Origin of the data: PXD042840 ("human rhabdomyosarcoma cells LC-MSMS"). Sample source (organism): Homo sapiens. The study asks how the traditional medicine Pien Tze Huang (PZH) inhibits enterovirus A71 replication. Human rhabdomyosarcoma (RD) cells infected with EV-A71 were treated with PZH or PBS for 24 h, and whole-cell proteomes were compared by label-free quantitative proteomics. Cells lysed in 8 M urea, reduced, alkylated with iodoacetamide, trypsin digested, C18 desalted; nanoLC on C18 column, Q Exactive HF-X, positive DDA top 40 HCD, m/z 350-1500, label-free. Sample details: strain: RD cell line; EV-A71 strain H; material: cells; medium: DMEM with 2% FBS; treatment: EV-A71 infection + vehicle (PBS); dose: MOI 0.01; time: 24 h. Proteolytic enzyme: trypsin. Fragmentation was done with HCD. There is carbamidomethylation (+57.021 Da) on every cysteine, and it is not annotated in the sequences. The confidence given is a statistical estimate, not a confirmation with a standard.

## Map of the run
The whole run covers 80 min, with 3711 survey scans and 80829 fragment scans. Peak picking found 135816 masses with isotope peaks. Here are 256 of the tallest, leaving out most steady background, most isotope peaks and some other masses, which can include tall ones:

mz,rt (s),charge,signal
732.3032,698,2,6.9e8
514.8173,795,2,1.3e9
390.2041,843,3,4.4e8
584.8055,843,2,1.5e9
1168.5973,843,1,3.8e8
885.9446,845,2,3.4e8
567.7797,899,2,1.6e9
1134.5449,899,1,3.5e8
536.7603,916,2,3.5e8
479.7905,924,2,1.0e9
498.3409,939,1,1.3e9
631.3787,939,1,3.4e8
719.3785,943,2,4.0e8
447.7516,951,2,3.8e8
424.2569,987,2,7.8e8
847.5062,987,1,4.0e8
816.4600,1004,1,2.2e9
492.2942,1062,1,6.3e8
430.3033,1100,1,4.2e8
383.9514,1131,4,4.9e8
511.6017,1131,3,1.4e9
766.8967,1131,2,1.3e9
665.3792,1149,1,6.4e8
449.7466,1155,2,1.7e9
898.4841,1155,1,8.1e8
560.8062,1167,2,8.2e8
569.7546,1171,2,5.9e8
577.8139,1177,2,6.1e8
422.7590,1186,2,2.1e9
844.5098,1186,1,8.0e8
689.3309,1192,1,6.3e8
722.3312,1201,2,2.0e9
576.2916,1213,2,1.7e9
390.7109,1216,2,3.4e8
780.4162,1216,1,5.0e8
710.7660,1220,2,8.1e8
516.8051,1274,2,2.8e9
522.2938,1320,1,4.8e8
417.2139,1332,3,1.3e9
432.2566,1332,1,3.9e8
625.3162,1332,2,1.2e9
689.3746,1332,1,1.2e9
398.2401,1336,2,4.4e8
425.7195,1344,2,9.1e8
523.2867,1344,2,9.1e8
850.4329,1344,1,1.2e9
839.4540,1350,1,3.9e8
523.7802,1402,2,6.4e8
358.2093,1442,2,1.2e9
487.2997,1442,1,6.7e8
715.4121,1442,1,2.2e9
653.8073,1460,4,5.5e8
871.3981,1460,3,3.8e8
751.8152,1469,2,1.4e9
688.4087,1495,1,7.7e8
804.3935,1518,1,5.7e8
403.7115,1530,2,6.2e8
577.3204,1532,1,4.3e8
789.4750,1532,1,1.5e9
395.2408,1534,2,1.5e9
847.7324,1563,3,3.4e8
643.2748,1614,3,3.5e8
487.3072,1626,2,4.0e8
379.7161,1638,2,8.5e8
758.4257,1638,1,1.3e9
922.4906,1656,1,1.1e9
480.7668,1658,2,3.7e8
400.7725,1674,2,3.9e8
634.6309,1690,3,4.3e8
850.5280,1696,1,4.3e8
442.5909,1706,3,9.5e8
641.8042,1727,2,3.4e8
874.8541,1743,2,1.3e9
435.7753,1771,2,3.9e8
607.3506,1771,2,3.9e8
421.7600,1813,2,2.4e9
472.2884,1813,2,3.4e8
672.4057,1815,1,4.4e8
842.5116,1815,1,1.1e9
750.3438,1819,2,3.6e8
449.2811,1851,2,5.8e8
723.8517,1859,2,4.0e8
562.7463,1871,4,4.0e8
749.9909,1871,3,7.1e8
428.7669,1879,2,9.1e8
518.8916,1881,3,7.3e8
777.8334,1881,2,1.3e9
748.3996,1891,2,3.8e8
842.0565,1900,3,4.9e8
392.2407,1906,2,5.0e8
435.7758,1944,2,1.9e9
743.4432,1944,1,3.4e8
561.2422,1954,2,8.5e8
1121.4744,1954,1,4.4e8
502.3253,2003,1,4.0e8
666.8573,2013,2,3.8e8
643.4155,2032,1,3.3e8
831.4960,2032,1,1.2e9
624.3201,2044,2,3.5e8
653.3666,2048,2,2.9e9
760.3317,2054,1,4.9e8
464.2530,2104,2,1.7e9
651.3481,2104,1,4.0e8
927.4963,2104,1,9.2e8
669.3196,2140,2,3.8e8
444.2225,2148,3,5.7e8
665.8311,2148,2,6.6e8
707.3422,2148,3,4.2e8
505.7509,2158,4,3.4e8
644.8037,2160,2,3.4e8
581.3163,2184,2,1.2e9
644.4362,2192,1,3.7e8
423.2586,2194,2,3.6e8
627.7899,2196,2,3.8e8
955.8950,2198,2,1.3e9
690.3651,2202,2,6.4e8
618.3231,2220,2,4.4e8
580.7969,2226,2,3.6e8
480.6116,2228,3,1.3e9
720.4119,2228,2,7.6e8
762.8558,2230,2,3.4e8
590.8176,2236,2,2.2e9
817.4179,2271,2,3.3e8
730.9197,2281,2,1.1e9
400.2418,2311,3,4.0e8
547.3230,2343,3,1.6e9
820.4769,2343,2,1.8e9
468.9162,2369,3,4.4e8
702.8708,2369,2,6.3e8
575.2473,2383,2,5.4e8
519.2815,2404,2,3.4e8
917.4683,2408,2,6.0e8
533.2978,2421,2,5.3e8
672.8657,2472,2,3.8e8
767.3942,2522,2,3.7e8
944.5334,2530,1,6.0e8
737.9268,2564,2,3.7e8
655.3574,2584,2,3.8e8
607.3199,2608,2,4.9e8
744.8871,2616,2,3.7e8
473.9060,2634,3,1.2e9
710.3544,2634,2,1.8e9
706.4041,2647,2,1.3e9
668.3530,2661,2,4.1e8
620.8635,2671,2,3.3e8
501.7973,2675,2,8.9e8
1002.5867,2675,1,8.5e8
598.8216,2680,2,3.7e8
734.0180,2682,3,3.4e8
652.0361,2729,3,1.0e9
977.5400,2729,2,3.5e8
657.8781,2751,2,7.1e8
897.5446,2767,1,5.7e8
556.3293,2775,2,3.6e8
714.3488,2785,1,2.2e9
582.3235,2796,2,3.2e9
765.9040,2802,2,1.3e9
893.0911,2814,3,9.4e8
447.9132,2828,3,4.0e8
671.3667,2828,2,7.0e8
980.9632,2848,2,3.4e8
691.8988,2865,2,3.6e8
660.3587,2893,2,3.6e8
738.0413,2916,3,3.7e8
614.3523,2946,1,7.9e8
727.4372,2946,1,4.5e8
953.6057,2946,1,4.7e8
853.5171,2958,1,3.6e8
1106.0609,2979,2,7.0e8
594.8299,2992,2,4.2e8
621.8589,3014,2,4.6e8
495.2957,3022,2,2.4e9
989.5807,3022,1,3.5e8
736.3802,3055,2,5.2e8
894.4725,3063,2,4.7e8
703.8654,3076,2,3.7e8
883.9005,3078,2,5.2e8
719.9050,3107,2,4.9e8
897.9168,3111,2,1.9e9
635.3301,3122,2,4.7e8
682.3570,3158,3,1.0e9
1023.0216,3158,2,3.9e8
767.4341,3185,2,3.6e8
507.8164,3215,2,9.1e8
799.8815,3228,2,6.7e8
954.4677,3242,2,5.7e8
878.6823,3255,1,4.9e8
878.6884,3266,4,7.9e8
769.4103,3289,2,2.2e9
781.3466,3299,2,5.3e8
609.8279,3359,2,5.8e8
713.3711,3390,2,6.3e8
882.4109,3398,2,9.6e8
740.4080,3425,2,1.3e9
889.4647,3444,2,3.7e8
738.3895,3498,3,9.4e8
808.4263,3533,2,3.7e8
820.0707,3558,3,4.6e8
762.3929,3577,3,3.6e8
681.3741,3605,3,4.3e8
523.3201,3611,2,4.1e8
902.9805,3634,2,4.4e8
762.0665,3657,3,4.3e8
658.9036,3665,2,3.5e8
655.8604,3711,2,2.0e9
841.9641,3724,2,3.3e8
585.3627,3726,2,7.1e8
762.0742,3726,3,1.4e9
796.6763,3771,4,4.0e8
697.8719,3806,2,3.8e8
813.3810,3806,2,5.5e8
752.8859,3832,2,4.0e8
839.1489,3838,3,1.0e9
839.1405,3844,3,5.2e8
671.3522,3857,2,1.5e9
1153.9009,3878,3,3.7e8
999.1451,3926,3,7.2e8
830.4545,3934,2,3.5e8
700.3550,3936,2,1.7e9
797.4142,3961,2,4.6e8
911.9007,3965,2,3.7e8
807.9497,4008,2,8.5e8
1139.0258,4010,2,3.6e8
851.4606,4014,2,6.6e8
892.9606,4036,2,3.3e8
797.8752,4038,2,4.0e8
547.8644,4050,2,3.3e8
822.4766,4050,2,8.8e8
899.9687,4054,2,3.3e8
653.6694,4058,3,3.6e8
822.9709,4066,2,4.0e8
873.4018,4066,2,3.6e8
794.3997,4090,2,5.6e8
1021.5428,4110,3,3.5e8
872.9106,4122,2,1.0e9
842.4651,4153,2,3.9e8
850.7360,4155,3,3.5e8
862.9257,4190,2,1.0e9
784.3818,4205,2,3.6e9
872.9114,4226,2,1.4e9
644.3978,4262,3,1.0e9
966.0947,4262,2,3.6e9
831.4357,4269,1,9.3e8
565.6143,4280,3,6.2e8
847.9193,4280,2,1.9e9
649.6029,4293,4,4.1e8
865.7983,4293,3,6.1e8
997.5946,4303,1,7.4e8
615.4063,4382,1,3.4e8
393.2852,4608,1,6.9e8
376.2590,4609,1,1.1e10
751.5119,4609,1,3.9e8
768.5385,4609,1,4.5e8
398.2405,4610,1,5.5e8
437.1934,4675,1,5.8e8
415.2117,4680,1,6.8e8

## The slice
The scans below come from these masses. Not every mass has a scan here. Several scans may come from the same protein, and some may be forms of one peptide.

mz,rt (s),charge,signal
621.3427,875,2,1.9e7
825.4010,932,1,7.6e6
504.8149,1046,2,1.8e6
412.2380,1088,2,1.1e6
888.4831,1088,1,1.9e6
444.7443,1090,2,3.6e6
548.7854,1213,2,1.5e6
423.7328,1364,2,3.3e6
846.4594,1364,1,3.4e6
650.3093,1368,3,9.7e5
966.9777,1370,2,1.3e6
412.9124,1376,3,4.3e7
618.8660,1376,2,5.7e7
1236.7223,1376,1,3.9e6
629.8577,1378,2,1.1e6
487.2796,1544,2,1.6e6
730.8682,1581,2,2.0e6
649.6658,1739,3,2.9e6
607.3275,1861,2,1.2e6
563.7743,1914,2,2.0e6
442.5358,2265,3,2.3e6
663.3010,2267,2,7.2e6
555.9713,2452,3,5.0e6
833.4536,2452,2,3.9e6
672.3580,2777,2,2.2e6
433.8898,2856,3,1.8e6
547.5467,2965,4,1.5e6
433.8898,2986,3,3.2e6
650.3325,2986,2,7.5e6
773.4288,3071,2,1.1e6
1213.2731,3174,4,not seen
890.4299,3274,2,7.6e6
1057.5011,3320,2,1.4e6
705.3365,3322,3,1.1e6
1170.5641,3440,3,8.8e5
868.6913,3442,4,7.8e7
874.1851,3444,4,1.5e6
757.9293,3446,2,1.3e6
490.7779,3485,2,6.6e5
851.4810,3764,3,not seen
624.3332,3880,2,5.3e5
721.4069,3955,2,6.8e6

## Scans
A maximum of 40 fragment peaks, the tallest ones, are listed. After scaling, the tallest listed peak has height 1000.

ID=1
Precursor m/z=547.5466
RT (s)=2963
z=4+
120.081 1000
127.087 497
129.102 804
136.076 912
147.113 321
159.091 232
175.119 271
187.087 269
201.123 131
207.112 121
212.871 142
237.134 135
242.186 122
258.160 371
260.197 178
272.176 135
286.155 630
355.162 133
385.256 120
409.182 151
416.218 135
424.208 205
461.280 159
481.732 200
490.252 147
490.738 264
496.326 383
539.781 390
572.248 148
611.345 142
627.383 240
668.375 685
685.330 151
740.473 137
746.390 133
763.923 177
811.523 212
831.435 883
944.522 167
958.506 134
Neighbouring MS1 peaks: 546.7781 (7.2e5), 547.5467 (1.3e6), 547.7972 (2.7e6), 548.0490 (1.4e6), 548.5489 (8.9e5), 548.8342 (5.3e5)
Possible sequences:
  VWIKPGAEQSFLYGN[Deamidated]HVLK	0.90
Protein: 60S ribosome subunit biogenesis protein NIP7 homolog (NIP7, Q9Y221)
Explained peaks: 120.081 (immonium F); 129.102 (y1-H2O); 136.076 (immonium Y); 147.113 (y1); 159.091 (immonium W); 237.134 (int HV); 242.186 (y2-H2O); 258.160 (a2); 260.197 (y2); 286.155 (b2); 355.162 (int PGAE); 409.182 (int GN[Deamidated]HV); 416.218 (y7(2+)); 496.326 (y4); 539.781 (b10-H2O(2+)); 611.345 (y5); 668.375 (y6); 831.435 (y7); 944.522 (y8)

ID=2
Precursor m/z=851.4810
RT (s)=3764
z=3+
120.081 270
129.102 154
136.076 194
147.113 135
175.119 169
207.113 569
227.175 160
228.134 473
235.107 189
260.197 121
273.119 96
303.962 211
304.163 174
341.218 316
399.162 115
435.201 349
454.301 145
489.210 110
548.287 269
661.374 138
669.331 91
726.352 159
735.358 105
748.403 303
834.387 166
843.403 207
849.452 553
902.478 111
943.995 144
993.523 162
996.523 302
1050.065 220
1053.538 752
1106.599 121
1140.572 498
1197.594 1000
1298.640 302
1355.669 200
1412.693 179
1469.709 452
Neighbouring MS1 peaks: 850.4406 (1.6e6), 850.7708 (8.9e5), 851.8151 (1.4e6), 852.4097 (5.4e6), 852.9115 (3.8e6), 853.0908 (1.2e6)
Possible sequences:
  LNIIIVAEGAIDKN[Deamidated]GKPITSEDIK	0.75
  something unlisted	0.25
Protein: ATP-dependent 6-phosphofructokinase, muscle type (PFKM, P08237), if the peptide is right
Explained peaks: 129.102 (y1-H2O); 147.113 (y1); 228.134 (b2); 260.197 (y2); 341.218 (b3); 454.301 (b4); 902.478 (y8); 943.995 (y18(2+)); 993.523 (y19(2+)); 1050.065 (y20(2+)); 1106.599 (y21(2+))

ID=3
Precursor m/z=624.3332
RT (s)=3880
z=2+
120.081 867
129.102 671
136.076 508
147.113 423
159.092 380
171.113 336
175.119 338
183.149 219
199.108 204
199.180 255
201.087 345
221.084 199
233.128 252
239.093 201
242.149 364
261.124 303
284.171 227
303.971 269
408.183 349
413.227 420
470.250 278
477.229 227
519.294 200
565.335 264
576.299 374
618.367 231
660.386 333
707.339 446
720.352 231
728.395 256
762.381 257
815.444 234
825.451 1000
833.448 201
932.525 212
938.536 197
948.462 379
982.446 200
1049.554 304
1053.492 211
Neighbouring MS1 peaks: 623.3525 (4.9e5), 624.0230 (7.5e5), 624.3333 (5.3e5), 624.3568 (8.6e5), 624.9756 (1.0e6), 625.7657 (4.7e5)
Possible sequences:
  PTGYLFVWHK	0.55
  something unlisted	0.45
Protein: Peptidyl-prolyl cis-trans isomerase FKBP10 (FKBP10, Q96AY3), if the peptide is right
Explained peaks: 120.081 (immonium F); 129.102 (y1-H2O); 136.076 (immonium Y); 147.113 (y1); 159.092 (immonium W); 171.113 (a2); 199.108 (b2); 284.171 (y2); 470.250 (y3); 1049.554 (y8)

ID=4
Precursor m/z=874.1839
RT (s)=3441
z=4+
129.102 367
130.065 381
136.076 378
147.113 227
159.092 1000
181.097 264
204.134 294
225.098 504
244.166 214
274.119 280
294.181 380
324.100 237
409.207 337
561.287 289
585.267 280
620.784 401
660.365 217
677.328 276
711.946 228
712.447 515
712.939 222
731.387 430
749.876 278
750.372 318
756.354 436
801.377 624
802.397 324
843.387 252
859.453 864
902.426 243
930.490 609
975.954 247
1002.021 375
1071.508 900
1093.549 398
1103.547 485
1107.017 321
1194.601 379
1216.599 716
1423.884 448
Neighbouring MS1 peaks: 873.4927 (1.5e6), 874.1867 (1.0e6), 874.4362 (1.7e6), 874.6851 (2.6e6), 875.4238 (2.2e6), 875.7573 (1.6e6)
Possible sequences:
  WSGPLSLQEVDEQPQHPLHVTYAGAAVDELGK + a sodium ion in place of a proton (+21.982 Da) (site open)	0.40
  something unlisted	0.60
Protein: Phosphatidylethanolamine-binding protein 1 (PEBP1, P30086), if the peptide is right
Explained peaks: 129.102 (y1-H2O); 136.076 (immonium Y); 147.113 (y1); 159.092 (immonium W); 204.134 (y2); 274.119 (b2); 561.287 (y5); 731.387 (y7); 859.453 (y9); 930.490 (y10); 975.954 (b17(2+)); 1002.021 (y19(2+)); 1093.549 (y11); 1194.601 (y12)

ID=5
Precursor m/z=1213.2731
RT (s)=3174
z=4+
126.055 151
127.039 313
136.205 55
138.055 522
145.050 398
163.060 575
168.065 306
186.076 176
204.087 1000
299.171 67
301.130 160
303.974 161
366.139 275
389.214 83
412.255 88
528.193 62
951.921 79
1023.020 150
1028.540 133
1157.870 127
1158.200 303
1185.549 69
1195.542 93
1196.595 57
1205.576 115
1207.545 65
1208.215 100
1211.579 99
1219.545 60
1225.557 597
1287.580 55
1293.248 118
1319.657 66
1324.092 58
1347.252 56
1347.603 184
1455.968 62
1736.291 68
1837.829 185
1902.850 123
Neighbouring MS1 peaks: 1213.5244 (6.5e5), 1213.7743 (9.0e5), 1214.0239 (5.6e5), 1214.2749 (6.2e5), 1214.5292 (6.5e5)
Possible sequences: no reliable match

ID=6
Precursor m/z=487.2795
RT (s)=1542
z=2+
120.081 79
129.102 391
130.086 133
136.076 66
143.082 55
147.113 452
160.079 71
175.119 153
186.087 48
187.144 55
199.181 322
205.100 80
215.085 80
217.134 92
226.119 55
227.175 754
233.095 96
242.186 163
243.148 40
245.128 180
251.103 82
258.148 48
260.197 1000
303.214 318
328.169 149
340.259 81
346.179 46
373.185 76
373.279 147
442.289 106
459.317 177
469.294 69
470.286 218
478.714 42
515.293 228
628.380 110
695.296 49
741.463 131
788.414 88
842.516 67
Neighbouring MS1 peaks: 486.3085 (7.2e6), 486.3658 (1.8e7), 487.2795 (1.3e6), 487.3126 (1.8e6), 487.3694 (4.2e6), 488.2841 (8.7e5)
Possible sequences:
  MTILPDKR	0.99
Protein: Synaptotagmin-11 (SYT11, Q9BT88)
Explained peaks: 175.119 (y1); 205.100 (a2); 215.085 (b2-H2O); 233.095 (b2); 258.148 (y4(2+)); 303.214 (y2); 328.169 (b3-H2O); 346.179 (b3); 515.293 (y4); 628.380 (y5); 741.463 (y6); 842.516 (y7)

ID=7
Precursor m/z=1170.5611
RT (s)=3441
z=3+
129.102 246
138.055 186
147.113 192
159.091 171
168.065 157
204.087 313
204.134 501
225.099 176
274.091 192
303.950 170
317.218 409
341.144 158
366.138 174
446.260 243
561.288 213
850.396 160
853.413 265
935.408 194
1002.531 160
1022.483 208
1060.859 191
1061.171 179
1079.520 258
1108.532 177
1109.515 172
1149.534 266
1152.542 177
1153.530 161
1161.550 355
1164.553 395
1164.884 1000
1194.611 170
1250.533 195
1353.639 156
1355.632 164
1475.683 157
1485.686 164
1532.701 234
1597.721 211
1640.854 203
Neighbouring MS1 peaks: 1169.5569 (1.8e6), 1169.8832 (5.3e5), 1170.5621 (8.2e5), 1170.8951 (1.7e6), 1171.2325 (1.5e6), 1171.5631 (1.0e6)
Possible sequences:
  WSGPLSLQEVDEQPQHPLHVTYAGAAVDELGK and a calcium ion in place of two protons (+37.947 Da), position not fixed by the fragments	0.40
  something unlisted	0.60
Protein: Phosphatidylethanolamine-binding protein 1 (PEBP1, P30086), if the peptide is right
Explained peaks: 129.102 (y1-H2O); 147.113 (y1); 159.091 (immonium W); 204.134 (y2); 317.218 (y3); 446.260 (y4); 561.288 (y5); 935.408 (b16(2+)); 1079.520 (y30(3+)); 1108.532 (y31(3+)); 1149.534 (b20-H2O(2+)); 1164.553 (precursor-H2O(3+)); 1164.884 (precursor-NH3(3+)); 1194.611 (y12); 1250.533 (b11); 1532.701 (b28(2+)); 1640.854 (y16)

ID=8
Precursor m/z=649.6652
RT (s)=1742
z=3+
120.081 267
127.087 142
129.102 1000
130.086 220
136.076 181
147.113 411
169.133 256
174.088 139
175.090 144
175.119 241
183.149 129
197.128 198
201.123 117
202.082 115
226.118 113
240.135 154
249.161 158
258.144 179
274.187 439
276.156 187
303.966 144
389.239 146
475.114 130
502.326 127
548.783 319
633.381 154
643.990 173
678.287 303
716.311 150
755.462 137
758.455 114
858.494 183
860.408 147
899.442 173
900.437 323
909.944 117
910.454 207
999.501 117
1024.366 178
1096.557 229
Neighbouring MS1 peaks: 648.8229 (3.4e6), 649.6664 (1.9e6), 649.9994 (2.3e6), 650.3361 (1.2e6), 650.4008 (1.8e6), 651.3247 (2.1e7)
Possible sequences:
  KVEN[Deamidated]EDMNKDQILLEK	0.90
Protein: Septin-2 (SEPTIN2, Q15019)
Explained peaks: 129.102 (y1-H2O); 130.086 (y1-NH3); 147.113 (y1); 258.144 (y2-H2O); 276.156 (y2); 389.239 (y3); 502.326 (y4); 643.990 (precursor-NH3(3+)); 716.311 (b6); 858.494 (y7); 860.408 (y14(2+)); 909.944 (y15(2+)); 910.454 (y15(2+) isotope)

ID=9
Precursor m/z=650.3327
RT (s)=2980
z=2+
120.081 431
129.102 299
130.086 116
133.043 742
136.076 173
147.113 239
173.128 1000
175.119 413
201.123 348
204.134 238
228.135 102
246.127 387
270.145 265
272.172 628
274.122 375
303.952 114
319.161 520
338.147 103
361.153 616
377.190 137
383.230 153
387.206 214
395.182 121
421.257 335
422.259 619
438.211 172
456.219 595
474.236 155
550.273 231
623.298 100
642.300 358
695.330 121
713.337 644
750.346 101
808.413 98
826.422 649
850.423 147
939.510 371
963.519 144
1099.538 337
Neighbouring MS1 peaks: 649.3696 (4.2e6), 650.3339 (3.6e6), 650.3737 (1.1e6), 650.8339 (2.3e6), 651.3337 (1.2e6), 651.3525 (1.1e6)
Possible sequences:
  ISCIDQIWHK	0.90
Protein: Nebulin-related-anchoring protein (NRAP, Q86VF7)
Explained peaks: 129.102 (y1-H2O); 130.086 (y1-NH3); 133.043 (immonium C(cam)); 147.113 (y1); 173.128 (a2); 201.123 (b2); 361.153 (b3); 474.236 (b4); 550.273 (y8(2+)); 808.413 (y6-H2O); 826.422 (y6); 939.510 (y7); 1099.538 (y8)

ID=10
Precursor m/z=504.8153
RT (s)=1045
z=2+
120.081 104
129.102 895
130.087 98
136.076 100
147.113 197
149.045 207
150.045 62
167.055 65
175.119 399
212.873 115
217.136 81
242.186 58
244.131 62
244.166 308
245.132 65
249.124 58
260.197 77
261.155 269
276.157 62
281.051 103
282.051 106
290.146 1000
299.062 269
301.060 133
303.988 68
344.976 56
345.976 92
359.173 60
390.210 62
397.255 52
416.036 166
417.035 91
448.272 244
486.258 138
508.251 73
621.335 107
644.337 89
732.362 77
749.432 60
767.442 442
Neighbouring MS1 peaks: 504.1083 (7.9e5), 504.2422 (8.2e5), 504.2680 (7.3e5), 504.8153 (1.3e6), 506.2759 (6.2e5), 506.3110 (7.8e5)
Possible sequences:
  LKGEIAHLK	0.99
Protein: Centrosomal protein of 55 kDa (CEP55, Q53EZ4)
Explained peaks: 129.102 (y1-H2O); 130.087 (y1-NH3); 147.113 (y1); 242.186 (b2); 260.197 (y2); 397.255 (y3); 448.272 (y8(2+)); 749.432 (b7); 767.442 (y7)

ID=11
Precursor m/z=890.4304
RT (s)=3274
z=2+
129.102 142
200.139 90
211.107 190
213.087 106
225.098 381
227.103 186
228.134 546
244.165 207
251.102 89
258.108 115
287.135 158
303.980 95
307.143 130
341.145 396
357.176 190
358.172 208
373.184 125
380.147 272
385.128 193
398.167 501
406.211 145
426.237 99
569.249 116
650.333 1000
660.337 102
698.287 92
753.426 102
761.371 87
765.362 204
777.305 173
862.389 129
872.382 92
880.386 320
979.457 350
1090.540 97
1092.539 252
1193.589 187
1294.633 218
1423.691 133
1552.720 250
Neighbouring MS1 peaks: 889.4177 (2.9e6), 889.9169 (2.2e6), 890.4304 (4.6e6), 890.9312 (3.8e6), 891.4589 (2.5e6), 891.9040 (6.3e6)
Possible sequences:
  VQEETTLVDDPFQMK	0.99
Protein: Splicing factor C9orf78 (C9orf78, Q9NZ63)
Explained peaks: 129.102 (y1-H2O); 200.139 (a2); 211.107 (b2-NH3); 213.087 (int DP); 228.134 (b2); 258.108 (int QE); 357.176 (b3); 373.184 (int PFQ); 406.211 (y3); 650.333 (y5); 765.362 (y6); 880.386 (y7); 979.457 (y8); 1092.539 (y9); 1193.589 (y10); 1294.633 (y11); 1552.720 (y13)

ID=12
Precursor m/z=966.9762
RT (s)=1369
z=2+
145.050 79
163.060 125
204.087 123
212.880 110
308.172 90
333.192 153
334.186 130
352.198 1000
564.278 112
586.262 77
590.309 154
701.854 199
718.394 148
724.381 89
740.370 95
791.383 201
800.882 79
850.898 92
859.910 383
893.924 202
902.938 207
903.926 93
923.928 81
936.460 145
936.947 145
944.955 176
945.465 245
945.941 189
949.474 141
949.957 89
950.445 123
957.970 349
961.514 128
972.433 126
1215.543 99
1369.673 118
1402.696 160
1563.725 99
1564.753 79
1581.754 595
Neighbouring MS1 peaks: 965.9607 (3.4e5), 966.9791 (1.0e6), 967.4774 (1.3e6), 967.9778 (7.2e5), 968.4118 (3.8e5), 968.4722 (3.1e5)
Possible sequences: no peptide assigned

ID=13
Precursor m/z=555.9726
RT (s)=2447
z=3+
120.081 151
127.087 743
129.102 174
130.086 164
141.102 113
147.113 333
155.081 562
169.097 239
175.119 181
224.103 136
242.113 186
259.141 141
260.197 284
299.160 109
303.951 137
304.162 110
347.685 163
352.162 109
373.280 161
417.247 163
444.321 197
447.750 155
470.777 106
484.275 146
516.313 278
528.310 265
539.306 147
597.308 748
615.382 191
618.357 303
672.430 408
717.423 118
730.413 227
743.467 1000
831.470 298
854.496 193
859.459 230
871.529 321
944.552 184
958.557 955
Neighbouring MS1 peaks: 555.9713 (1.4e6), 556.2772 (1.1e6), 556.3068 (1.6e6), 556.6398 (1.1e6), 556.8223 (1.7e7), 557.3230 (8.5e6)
Possible sequences:
  RASPAGGPLEDVVIER	0.99
Protein: Peptidyl-prolyl cis-trans isomerase FKBP10 (FKBP10, Q96AY3)
Explained peaks: 175.119 (y1); 299.160 (b7(2+)); 304.162 (y2); 347.685 (b8(2+)); 417.247 (y3); 516.313 (y4); 597.308 (b7); 615.382 (y5); 730.413 (y6); 859.459 (y7)

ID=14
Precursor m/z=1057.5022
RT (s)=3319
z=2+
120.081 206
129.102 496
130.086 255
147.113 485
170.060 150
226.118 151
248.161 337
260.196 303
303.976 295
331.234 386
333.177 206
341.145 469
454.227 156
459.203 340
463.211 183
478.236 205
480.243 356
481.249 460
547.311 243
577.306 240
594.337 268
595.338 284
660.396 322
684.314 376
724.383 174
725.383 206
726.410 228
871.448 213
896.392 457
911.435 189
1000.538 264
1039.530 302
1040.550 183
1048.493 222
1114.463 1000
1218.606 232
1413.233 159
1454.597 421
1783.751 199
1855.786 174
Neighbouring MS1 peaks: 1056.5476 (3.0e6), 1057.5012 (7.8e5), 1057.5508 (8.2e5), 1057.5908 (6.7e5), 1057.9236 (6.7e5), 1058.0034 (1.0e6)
Possible sequences:
  [Acetyl]-MERPQPDSMPQDLSEALK	0.99
Protein: Heme oxygenase 1 (HMOX1, P09601)
Explained peaks: 129.102 (y1-H2O); 130.086 (y1-NH3); 147.113 (y1); 226.118 (int PQ); 260.196 (y2); 331.234 (y3); 341.145 (int QPD); 454.227 (int PQDL); 459.203 (b3); 547.311 (y5); 660.396 (y6); 684.314 (b5); 896.392 (b7); 1000.538 (y9); 1048.493 (precursor-H2O(2+)); 1114.463 (b9); 1218.606 (y11); 1454.597 (b12); 1783.751 (b15)

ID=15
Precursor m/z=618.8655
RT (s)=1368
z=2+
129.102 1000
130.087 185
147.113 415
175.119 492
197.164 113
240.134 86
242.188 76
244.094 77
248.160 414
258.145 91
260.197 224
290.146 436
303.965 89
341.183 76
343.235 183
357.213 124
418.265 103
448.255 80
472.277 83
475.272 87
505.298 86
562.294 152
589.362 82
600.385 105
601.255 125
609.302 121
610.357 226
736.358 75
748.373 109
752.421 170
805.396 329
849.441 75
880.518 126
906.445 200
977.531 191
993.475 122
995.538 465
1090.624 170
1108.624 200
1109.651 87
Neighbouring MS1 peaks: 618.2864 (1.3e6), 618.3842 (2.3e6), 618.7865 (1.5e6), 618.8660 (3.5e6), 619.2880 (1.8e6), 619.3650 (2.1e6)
Possible sequences:
  KIDKYTEVLK	0.99
Protein: Large ribosomal subunit protein uL13 (RPL13A, P40429)
Explained peaks: 129.102 (y1-H2O); 130.087 (y1-NH3); 147.113 (y1); 242.188 (b2); 260.197 (y2); 357.213 (b3); 589.362 (y5); 610.357 (precursor-NH3(2+)); 752.421 (y6); 880.518 (y7); 977.531 (b8); 995.538 (y8); 1090.624 (b9); 1108.624 (y9)
Another precursor seems to contribute: GDASTGWNSVSR/2 at m/z 618.79, with 175.119 (y1); 244.094 (b3); 448.255 (y4); 562.294 (y5); 748.373 (y6); 805.396 (y7); 906.445 (y8); 993.475 (y9)

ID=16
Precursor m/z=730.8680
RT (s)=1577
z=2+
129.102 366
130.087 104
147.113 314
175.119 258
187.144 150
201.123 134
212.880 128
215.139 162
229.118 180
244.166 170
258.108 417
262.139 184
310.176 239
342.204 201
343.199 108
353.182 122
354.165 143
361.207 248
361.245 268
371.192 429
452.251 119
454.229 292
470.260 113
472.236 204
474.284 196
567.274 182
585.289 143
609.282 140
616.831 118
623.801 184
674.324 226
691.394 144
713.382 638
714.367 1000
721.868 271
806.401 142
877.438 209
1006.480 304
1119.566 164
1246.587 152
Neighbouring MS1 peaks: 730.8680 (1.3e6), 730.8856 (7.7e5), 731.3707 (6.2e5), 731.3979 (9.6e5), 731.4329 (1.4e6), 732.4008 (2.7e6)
Possible sequences:
  LTSDDVKEQIYK plus a sodium ion in place of a proton (+21.982 Da), site not determined	0.40
  something unlisted	0.60
Protein: Small ribosomal subunit protein uS15 (RPS13, P62277), if the peptide is right
Explained peaks: 129.102 (y1-H2O); 130.087 (y1-NH3); 147.113 (y1); 187.144 (a2); 215.139 (b2); 310.176 (y2); 343.199 (int DVK); 371.192 (b7-H2O(2+)); 567.274 (b10-H2O(2+)); 623.801 (y10(2+)); 674.324 (y11(2+)); 721.868 (precursor-H2O(2+)); 1246.587 (y10)

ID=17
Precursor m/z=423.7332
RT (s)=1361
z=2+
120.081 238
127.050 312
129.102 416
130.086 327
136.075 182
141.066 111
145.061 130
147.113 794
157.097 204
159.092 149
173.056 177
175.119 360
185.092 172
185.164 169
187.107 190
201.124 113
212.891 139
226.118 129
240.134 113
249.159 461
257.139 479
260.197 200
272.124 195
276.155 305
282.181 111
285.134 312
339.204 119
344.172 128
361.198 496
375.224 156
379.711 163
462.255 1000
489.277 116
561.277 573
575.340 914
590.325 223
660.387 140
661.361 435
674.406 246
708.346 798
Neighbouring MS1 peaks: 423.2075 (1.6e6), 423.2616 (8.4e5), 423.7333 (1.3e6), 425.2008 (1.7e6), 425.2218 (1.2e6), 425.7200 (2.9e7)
Possible sequences:
  GDVISVEK	0.99
Protein: Integrin-linked kinase-associated serine/threonine phosphatase 2C (ILKAP, Q9H0C8)
Explained peaks: 129.102 (y1-H2O); 130.086 (y1-NH3); 145.061 (a2); 147.113 (y1); 173.056 (b2); 272.124 (b3); 276.155 (y2); 375.224 (y3); 462.255 (y4); 575.340 (y5); 674.406 (y6)

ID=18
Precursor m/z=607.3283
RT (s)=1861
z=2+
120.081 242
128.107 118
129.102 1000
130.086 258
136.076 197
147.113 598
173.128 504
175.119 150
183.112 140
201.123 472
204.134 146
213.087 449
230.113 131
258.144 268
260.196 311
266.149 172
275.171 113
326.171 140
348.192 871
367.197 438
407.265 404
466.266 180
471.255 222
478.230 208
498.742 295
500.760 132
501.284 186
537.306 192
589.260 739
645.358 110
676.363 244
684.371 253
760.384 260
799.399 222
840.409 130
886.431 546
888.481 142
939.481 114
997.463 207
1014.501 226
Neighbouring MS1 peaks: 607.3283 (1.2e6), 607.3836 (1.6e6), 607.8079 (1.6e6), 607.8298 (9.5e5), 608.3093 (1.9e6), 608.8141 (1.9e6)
Possible sequences:
  PDLKDAEAVQK	0.99
Protein: Mitochondrial import receptor subunit TOM20 homolog (TOMM20, Q15388)
Explained peaks: 129.102 (y1-H2O); 130.086 (y1-NH3); 147.113 (y1); 213.087 (b2); 258.144 (y2-NH3); 275.171 (y2); 326.171 (b3); 501.284 (y9(2+)); 645.358 (y6); 760.384 (y7); 840.409 (b8); 888.481 (y8); 939.481 (b9)

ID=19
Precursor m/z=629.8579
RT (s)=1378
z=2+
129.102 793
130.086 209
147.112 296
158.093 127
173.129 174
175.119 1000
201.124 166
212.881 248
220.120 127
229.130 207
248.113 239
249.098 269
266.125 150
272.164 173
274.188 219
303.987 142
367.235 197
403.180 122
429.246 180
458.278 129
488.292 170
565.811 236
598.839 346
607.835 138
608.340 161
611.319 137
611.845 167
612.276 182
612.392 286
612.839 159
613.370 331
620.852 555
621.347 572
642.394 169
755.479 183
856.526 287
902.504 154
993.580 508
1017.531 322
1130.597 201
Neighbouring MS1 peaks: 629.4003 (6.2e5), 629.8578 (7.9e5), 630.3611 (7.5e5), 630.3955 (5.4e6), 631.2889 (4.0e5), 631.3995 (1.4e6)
Possible sequences:
  KIDKYTEVLK with a sodium ion in place of a proton (+21.982 Da); the site is not settled	0.40
  something unlisted	0.60
Protein: Large ribosomal subunit protein uL13 (RPL13A, P40429), if the peptide is right
Explained peaks: 129.102 (y1-H2O); 130.086 (y1-NH3); 147.112 (y1); 565.811 (y9(2+)); 620.852 (precursor-H2O(2+)); 621.347 (precursor-NH3(2+)); 902.504 (y7); 1017.531 (y8)

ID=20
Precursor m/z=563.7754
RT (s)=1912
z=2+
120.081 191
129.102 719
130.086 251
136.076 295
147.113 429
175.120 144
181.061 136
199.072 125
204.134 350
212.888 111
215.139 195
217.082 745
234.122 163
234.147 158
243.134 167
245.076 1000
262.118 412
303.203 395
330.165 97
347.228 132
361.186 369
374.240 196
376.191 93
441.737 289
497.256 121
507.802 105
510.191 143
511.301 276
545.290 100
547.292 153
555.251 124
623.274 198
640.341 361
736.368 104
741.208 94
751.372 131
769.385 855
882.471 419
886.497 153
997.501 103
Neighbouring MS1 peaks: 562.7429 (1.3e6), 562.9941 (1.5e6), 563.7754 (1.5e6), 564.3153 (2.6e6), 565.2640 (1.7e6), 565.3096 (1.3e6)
Possible sequences:
  DEIEEHNIK	0.99
Protein: Septin-2 (SEPTIN2, Q15019)
Explained peaks: 129.102 (y1-H2O); 130.086 (y1-NH3); 147.113 (y1); 215.139 (int EI-CO); 217.082 (a2); 243.134 (int EI); 245.076 (b2); 330.165 (a3); 374.240 (y3); 376.191 (y6-H2O(2+)); 441.737 (y7(2+)); 497.256 (y8-H2O(2+)); 510.191 (int EEHN); 511.301 (y4); 640.341 (y5); 751.372 (y6-H2O); 769.385 (y6); 882.471 (y7)

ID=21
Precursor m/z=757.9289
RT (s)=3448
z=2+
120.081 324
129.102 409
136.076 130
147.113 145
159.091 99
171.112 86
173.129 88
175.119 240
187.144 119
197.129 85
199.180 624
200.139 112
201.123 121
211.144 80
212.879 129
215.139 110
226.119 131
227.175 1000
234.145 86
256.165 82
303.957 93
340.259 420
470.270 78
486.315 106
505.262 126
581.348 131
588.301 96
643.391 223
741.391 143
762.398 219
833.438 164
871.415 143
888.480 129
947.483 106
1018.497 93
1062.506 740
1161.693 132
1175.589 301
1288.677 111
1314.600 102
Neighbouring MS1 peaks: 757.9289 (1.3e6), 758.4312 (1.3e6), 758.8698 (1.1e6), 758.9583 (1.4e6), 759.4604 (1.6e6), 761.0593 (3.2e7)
Possible sequences:
  LLLIN[Deamidated]NAGSLGDVSK	0.95
Protein: Sepiapterin reductase (SPR, P35270)
Explained peaks: 129.102 (y1-H2O); 147.113 (y1); 171.112 (int LG); 173.129 (int SL-CO); 199.180 (a2); 201.123 (int SL); 227.175 (b2); 234.145 (y2); 340.259 (b3); 505.262 (y5); 588.301 (y12(2+)); 762.398 (y8); 833.438 (y9); 947.483 (y10); 1062.506 (y11); 1175.589 (y12); 1288.677 (y13)

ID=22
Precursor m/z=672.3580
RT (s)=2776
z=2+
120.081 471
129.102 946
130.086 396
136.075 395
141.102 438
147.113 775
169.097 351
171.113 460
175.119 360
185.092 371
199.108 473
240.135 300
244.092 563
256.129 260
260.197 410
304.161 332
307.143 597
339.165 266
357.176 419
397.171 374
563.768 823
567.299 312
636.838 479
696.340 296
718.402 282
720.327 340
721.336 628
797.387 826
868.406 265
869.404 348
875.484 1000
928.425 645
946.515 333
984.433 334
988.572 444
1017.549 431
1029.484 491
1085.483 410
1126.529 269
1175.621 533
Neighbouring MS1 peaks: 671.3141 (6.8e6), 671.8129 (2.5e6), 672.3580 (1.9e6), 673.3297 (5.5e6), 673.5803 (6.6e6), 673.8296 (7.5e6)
Possible sequences:
  APSAADLSEIEIK	0.99
Protein: Isoform 2 of SH3 domain-containing kinase-binding protein 1 (SH3KBP1, Q96B97-2)
Explained peaks: 129.102 (y1-H2O); 130.086 (y1-NH3); 141.102 (a2); 147.113 (y1); 169.097 (b2); 256.129 (b3); 260.197 (y2); 636.838 (y12(2+)); 718.402 (y6); 946.515 (y8); 1017.549 (y9); 1175.621 (y11)

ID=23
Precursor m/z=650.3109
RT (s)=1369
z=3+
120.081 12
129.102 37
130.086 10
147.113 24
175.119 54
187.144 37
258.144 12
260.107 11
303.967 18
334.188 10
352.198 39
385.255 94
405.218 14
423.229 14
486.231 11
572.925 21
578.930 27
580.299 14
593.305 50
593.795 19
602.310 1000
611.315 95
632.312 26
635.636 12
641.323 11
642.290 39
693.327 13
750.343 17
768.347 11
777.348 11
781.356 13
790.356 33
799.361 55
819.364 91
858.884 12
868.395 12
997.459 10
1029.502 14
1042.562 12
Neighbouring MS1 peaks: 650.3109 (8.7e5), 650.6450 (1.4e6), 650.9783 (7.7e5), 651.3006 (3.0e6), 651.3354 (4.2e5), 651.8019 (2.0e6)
Possible sequences:
  TLHPDLGTDKDKEQWK with a calcium ion in place of two protons (+37.947 Da) (unlocalised)	0.40
  something unlisted	0.60
Protein: L-lactate dehydrogenase A chain (LDHA, P00338), if the peptide is right
Explained peaks: 129.102 (y1-H2O); 130.086 (y1-NH3); 147.113 (y1); 187.144 (a2); 334.188 (b3-H2O); 352.198 (b3); 578.930 (y14(3+)); 693.327 (y11(2+)); 790.356 (y13-H2O(2+)); 799.361 (y13(2+)); 858.884 (y14-H2O(2+))

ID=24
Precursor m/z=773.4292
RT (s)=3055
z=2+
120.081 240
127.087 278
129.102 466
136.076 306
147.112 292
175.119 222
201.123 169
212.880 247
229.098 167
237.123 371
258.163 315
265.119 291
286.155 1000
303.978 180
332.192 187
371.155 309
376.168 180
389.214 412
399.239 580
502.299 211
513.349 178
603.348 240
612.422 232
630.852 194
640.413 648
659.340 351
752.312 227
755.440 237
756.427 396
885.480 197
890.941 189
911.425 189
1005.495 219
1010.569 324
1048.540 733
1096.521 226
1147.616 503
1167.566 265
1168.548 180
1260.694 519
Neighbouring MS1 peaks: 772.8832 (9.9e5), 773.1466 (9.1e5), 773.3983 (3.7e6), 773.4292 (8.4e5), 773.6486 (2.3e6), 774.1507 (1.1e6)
Possible sequences:
  VWLVYEQDRPLK	0.99
Protein: Phosphatidylethanolamine-binding protein 1 (PEBP1, P30086)
Explained peaks: 129.102 (y1-H2O); 136.076 (immonium Y); 147.112 (y1); 258.163 (a2); 286.155 (b2); 399.239 (b3); 513.349 (y4); 630.852 (y10(2+)); 756.427 (y6); 885.480 (y7); 1048.540 (y8); 1147.616 (y9); 1260.694 (y10)

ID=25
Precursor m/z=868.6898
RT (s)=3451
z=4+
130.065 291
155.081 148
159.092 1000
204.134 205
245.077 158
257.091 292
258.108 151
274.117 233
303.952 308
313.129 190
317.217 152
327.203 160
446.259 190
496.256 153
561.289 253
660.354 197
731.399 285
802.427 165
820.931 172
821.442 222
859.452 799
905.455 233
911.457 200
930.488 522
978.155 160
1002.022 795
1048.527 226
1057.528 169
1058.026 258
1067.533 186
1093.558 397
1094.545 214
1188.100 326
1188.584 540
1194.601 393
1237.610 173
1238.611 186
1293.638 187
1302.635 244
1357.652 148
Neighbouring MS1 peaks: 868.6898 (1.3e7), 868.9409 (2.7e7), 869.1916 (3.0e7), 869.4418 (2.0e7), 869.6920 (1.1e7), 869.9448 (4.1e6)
Possible sequences:
  WSGPLSLQEVDEQPQHPLHVTYAGAAVDELGK	0.99
Protein: Phosphatidylethanolamine-binding protein 1 (PEBP1, P30086)
Explained peaks: 155.081 (int GP); 159.092 (immonium W); 204.134 (y2); 245.077 (int DE); 258.108 (int QE); 274.117 (b2); 313.129 (b3-H2O); 317.217 (y3); 446.259 (y4); 561.289 (y5); 660.354 (y6); 731.399 (y7); 802.427 (y8); 820.931 (y16(2+)); 859.452 (y9); 930.488 (y10); 1002.022 (y19(2+)); 1057.528 (y20-NH3(2+)); 1058.026 (y20-NH3(2+) isotope); 1093.558 (y11); 1188.100 (y22(2+)); 1194.601 (y12); 1237.610 (y23(2+)); 1293.638 (y24-NH3(2+)); 1357.652 (y25-NH3(2+))

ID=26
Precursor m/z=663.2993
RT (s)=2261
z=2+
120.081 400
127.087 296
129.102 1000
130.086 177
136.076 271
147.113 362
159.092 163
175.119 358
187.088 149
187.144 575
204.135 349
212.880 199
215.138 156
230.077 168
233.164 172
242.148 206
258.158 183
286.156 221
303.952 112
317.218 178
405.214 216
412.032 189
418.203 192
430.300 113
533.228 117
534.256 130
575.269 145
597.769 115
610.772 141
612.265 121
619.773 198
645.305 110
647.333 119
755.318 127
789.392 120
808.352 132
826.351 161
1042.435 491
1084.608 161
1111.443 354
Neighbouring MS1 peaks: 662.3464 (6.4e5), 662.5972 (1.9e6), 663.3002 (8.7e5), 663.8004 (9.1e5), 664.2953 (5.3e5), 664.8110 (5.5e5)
Possible sequences:
  TIGDMFQN[Deamidated]QDR	0.99
Protein: Peptidyl-prolyl cis-trans isomerase FKBP10 (FKBP10, Q96AY3)
Explained peaks: 120.081 (immonium F); 175.119 (y1); 187.144 (a2); 215.138 (b2); 418.203 (y3); 533.228 (y4); 808.352 (y6); 1111.443 (y9)

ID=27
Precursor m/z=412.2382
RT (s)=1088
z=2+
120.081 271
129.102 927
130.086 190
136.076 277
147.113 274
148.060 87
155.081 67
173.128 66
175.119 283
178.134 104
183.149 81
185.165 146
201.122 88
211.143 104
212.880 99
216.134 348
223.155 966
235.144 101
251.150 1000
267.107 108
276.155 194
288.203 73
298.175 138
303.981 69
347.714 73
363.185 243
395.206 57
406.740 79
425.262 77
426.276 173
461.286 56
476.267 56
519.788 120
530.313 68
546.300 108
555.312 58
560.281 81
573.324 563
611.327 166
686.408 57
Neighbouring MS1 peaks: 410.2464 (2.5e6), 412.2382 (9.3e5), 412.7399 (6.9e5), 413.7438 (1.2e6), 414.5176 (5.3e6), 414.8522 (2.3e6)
Possible sequences:
  HLPLSKE	0.85
  HLPSLEK	0.10
Protein: Ribosomal RNA processing protein 36 homolog (RRP36, Q96EU6)
Explained peaks under the best match: 148.060 (y1); 173.128 (int LS-CO); 183.149 (int LP-CO); 201.122 (int LS); 211.143 (int LP); 216.134 (int SK); 223.155 (a2); 251.150 (b2); 276.155 (y2); 298.175 (int PLS); 363.185 (y3); 461.286 (b4); 476.267 (y4); 530.313 (b5-H2O); 555.312 (y5-H2O); 573.324 (y5); 686.408 (y6)

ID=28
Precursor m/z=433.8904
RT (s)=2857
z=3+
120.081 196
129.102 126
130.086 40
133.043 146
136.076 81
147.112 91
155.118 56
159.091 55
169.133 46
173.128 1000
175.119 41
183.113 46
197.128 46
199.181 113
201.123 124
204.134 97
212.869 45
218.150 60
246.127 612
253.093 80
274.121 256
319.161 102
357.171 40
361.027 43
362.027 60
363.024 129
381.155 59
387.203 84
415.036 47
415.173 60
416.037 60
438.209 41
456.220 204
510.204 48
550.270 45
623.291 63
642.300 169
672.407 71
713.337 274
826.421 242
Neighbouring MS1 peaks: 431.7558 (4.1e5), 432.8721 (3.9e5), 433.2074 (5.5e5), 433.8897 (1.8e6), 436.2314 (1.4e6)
Same neutral mass as scan 9, in a different charge state, but 2 min earlier. Recurring here: scan 9's b2, y1, y6 and y8(2+).
Possible sequences:
  ISCIDQIWHK	0.90
Protein: Nebulin-related-anchoring protein (NRAP, Q86VF7)
Explained peaks: 129.102 (y1-H2O); 130.086 (y1-NH3); 133.043 (immonium C(cam)); 147.112 (y1); 159.091 (immonium W); 173.128 (a2); 183.113 (b2-H2O); 201.123 (b2); 456.220 (b4-H2O); 550.270 (y8(2+)); 826.421 (y6)

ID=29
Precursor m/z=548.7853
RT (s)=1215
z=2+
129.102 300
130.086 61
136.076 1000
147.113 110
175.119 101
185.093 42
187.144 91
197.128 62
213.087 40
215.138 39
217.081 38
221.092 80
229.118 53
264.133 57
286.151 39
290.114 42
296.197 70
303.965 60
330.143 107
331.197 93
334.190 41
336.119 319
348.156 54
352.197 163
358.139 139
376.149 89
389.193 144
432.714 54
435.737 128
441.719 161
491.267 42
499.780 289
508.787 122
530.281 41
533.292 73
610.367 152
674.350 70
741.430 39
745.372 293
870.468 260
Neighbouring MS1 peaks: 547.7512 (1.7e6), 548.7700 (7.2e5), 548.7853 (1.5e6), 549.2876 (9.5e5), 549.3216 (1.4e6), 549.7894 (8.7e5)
Possible sequences:
  TLHPDLGTDK	0.90
Protein: L-lactate dehydrogenase A chain (LDHA, P00338)
Explained peaks: 129.102 (y1-H2O); 130.086 (y1-NH3); 147.113 (y1); 187.144 (a2); 197.128 (b2-H2O); 215.138 (b2); 334.190 (b3-H2O); 352.197 (b3); 432.714 (y8-H2O(2+)); 441.719 (y8(2+)); 533.292 (y5); 745.372 (y7)

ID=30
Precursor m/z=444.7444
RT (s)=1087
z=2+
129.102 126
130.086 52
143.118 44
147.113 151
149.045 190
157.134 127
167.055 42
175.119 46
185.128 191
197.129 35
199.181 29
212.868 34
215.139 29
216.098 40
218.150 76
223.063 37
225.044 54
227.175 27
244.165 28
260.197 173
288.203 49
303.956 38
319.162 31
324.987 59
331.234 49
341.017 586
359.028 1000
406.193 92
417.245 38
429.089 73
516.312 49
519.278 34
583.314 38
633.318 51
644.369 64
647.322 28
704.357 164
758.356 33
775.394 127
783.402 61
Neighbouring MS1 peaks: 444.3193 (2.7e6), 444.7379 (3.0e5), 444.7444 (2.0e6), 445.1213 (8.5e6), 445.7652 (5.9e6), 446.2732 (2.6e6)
Possible sequences:
  LAANISGDK	0.99
Protein: 60S ribosome subunit biogenesis protein NIP7 homolog (NIP7, Q9Y221)
Explained peaks: 129.102 (y1-H2O); 130.086 (y1-NH3); 147.113 (y1); 157.134 (a2); 185.128 (b2); 319.162 (y3); 406.193 (y4); 519.278 (y5); 633.318 (y6); 704.357 (y7); 775.394 (y8)

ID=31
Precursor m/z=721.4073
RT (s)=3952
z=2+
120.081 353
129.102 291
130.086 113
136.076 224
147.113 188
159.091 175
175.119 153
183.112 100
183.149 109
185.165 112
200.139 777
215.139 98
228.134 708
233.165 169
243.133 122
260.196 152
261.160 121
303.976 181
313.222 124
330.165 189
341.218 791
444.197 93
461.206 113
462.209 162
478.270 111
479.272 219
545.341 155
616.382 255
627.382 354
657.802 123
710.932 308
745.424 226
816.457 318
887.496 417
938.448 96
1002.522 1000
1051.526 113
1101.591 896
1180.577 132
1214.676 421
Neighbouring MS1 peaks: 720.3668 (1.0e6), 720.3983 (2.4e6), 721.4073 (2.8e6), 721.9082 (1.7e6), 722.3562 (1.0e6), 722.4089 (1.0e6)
Possible sequences:
  NLLVDAAEAGLLSR	0.99
Protein: Synaptotagmin-11 (SYT11, Q9BT88)
Explained peaks: 175.119 (y1); 200.139 (a2); 228.134 (b2); 313.222 (a3); 341.218 (b3); 545.341 (y5); 616.382 (y6); 745.424 (y7); 816.457 (y8); 887.496 (y9); 1002.522 (y10); 1101.591 (y11); 1214.676 (y12)

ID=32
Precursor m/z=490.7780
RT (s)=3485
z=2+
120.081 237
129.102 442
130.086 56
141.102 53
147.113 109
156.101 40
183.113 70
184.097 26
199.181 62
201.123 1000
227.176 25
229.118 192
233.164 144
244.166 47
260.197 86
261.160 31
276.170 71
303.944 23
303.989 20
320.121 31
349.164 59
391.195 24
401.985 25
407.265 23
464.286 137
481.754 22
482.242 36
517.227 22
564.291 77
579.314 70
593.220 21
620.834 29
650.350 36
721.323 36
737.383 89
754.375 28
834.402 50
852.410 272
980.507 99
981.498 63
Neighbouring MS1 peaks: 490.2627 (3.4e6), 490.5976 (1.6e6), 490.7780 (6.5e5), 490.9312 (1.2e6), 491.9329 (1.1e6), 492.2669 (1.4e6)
Possible sequences:
  ILFFN[Deamidated]TPK	0.35
  something unlisted	0.65
Protein: 26S proteasome non-ATPase regulatory subunit 8 (PSMD8, P48556), if the peptide is right
Explained peaks: 120.081 (immonium F); 129.102 (y1-H2O); 130.086 (y1-NH3); 147.113 (y1); 199.181 (a2); 227.176 (b2); 244.166 (y2); 737.383 (b6); 754.375 (y6)

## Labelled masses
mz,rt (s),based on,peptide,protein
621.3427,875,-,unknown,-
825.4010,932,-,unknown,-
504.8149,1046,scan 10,LKGEIAHLK,CEP55
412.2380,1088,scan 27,HLPLSKE,RRP36
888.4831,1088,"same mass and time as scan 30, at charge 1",LAANISGDK,NIP7
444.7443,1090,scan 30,LAANISGDK,NIP7
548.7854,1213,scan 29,TLHPDLGTDK,LDHA
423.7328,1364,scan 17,GDVISVEK,ILKAP
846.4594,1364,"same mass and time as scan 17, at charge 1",GDVISVEK,ILKAP
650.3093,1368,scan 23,"TLHPDLGTDKDKEQWK and a calcium ion in place of two protons (+37.947 Da), position not fixed by the fragments (only a guess)","LDHA, if the peptide is right"
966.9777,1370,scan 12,unknown,-
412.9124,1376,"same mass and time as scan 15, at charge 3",KIDKYTEVLK,RPL13A
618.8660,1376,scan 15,KIDKYTEVLK,RPL13A
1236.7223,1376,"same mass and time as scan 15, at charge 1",KIDKYTEVLK,RPL13A
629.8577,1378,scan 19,KIDKYTEVLK + a sodium ion in place of a proton (+21.982 Da) (site open) (only a guess),"RPL13A, if the peptide is right"
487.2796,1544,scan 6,MTILPDKR,SYT11
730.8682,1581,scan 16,"LTSDDVKEQIYK plus a sodium ion in place of a proton (+21.982 Da), site not determined (only a guess)","RPS13, if the peptide is right"
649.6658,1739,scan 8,KVEN[Deamidated]EDMNKDQILLEK,SEPTIN2
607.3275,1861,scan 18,PDLKDAEAVQK,TOMM20
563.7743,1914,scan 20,DEIEEHNIK,SEPTIN2
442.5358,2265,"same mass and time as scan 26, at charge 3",TIGDMFQN[Deamidated]QDR,FKBP10
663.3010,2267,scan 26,TIGDMFQN[Deamidated]QDR,FKBP10
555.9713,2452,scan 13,RASPAGGPLEDVVIER,FKBP10
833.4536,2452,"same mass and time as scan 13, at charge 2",RASPAGGPLEDVVIER,FKBP10
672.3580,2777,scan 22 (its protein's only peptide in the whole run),APSAADLSEIEIK,SH3KBP1 (rests on one peptide)
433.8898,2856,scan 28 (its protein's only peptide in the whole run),ISCIDQIWHK,NRAP (rests on one peptide)
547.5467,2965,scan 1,VWIKPGAEQSFLYGN[Deamidated]HVLK,NIP7
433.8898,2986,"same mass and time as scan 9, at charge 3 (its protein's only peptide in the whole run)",ISCIDQIWHK,NRAP (rests on one peptide)
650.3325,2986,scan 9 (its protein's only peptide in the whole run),ISCIDQIWHK,NRAP (rests on one peptide)
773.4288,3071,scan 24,VWLVYEQDRPLK,PEBP1
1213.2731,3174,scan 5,unknown,-
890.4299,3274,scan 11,VQEETTLVDDPFQMK,C9orf78
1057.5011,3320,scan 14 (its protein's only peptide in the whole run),[Acetyl]-MERPQPDSMPQDLSEALK,HMOX1 (rests on one peptide)
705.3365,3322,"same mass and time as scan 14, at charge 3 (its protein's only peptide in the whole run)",[Acetyl]-MERPQPDSMPQDLSEALK,HMOX1 (rests on one peptide)
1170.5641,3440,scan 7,WSGPLSLQEVDEQPQHPLHVTYAGAAVDELGK with a calcium ion in place of two protons (+37.947 Da) (unlocalised) (only a guess),"PEBP1, if the peptide is right"
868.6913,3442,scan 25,WSGPLSLQEVDEQPQHPLHVTYAGAAVDELGK,PEBP1
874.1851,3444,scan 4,WSGPLSLQEVDEQPQHPLHVTYAGAAVDELGK with a sodium ion in place of a proton (+21.982 Da); the site is not settled (only a guess),"PEBP1, if the peptide is right"
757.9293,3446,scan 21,LLLIN[Deamidated]NAGSLGDVSK,SPR
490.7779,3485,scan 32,ILFFN[Deamidated]TPK (only a guess),"PSMD8, if the peptide is right"
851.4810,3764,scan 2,LNIIIVAEGAIDKN[Deamidated]GKPITSEDIK (uncertain),"PFKM, if the peptide is right"
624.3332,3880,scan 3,PTGYLFVWHK (uncertain),"FKBP10, if the peptide is right"
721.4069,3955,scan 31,NLLVDAAEAGLLSR,SYT11

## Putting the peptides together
- Scans 1 and 30: 2 peptides of 60S ribosome subunit biogenesis protein NIP7 homolog (NIP7, Q9Y221). These scans cover residues 54-62 and 97-115 of its 180 residues.
- Scans 6 and 31: 2 peptides of Synaptotagmin-11 (SYT11, Q9BT88). These scans cover residues 93-106 and 200-207 of its 431 residues.
- Scans 8 and 20: 2 peptides of Septin-2 (SEPTIN2, Q15019). These scans cover residues 201-209 and 310-325 of its 361 residues.
- Scans 13 and 26: 2 peptides of Peptidyl-prolyl cis-trans isomerase FKBP10 (FKBP10, Q96AY3). These scans cover residues 33-48 and 546-556 of its 582 residues. Scan 3 may belong here too.
- Scans 24 and 25: 2 peptides of Phosphatidylethanolamine-binding protein 1 (PEBP1, P30086). These scans cover residues 8-39 and 121-132 of its 187 residues. Scans 4 and 7 may belong here too.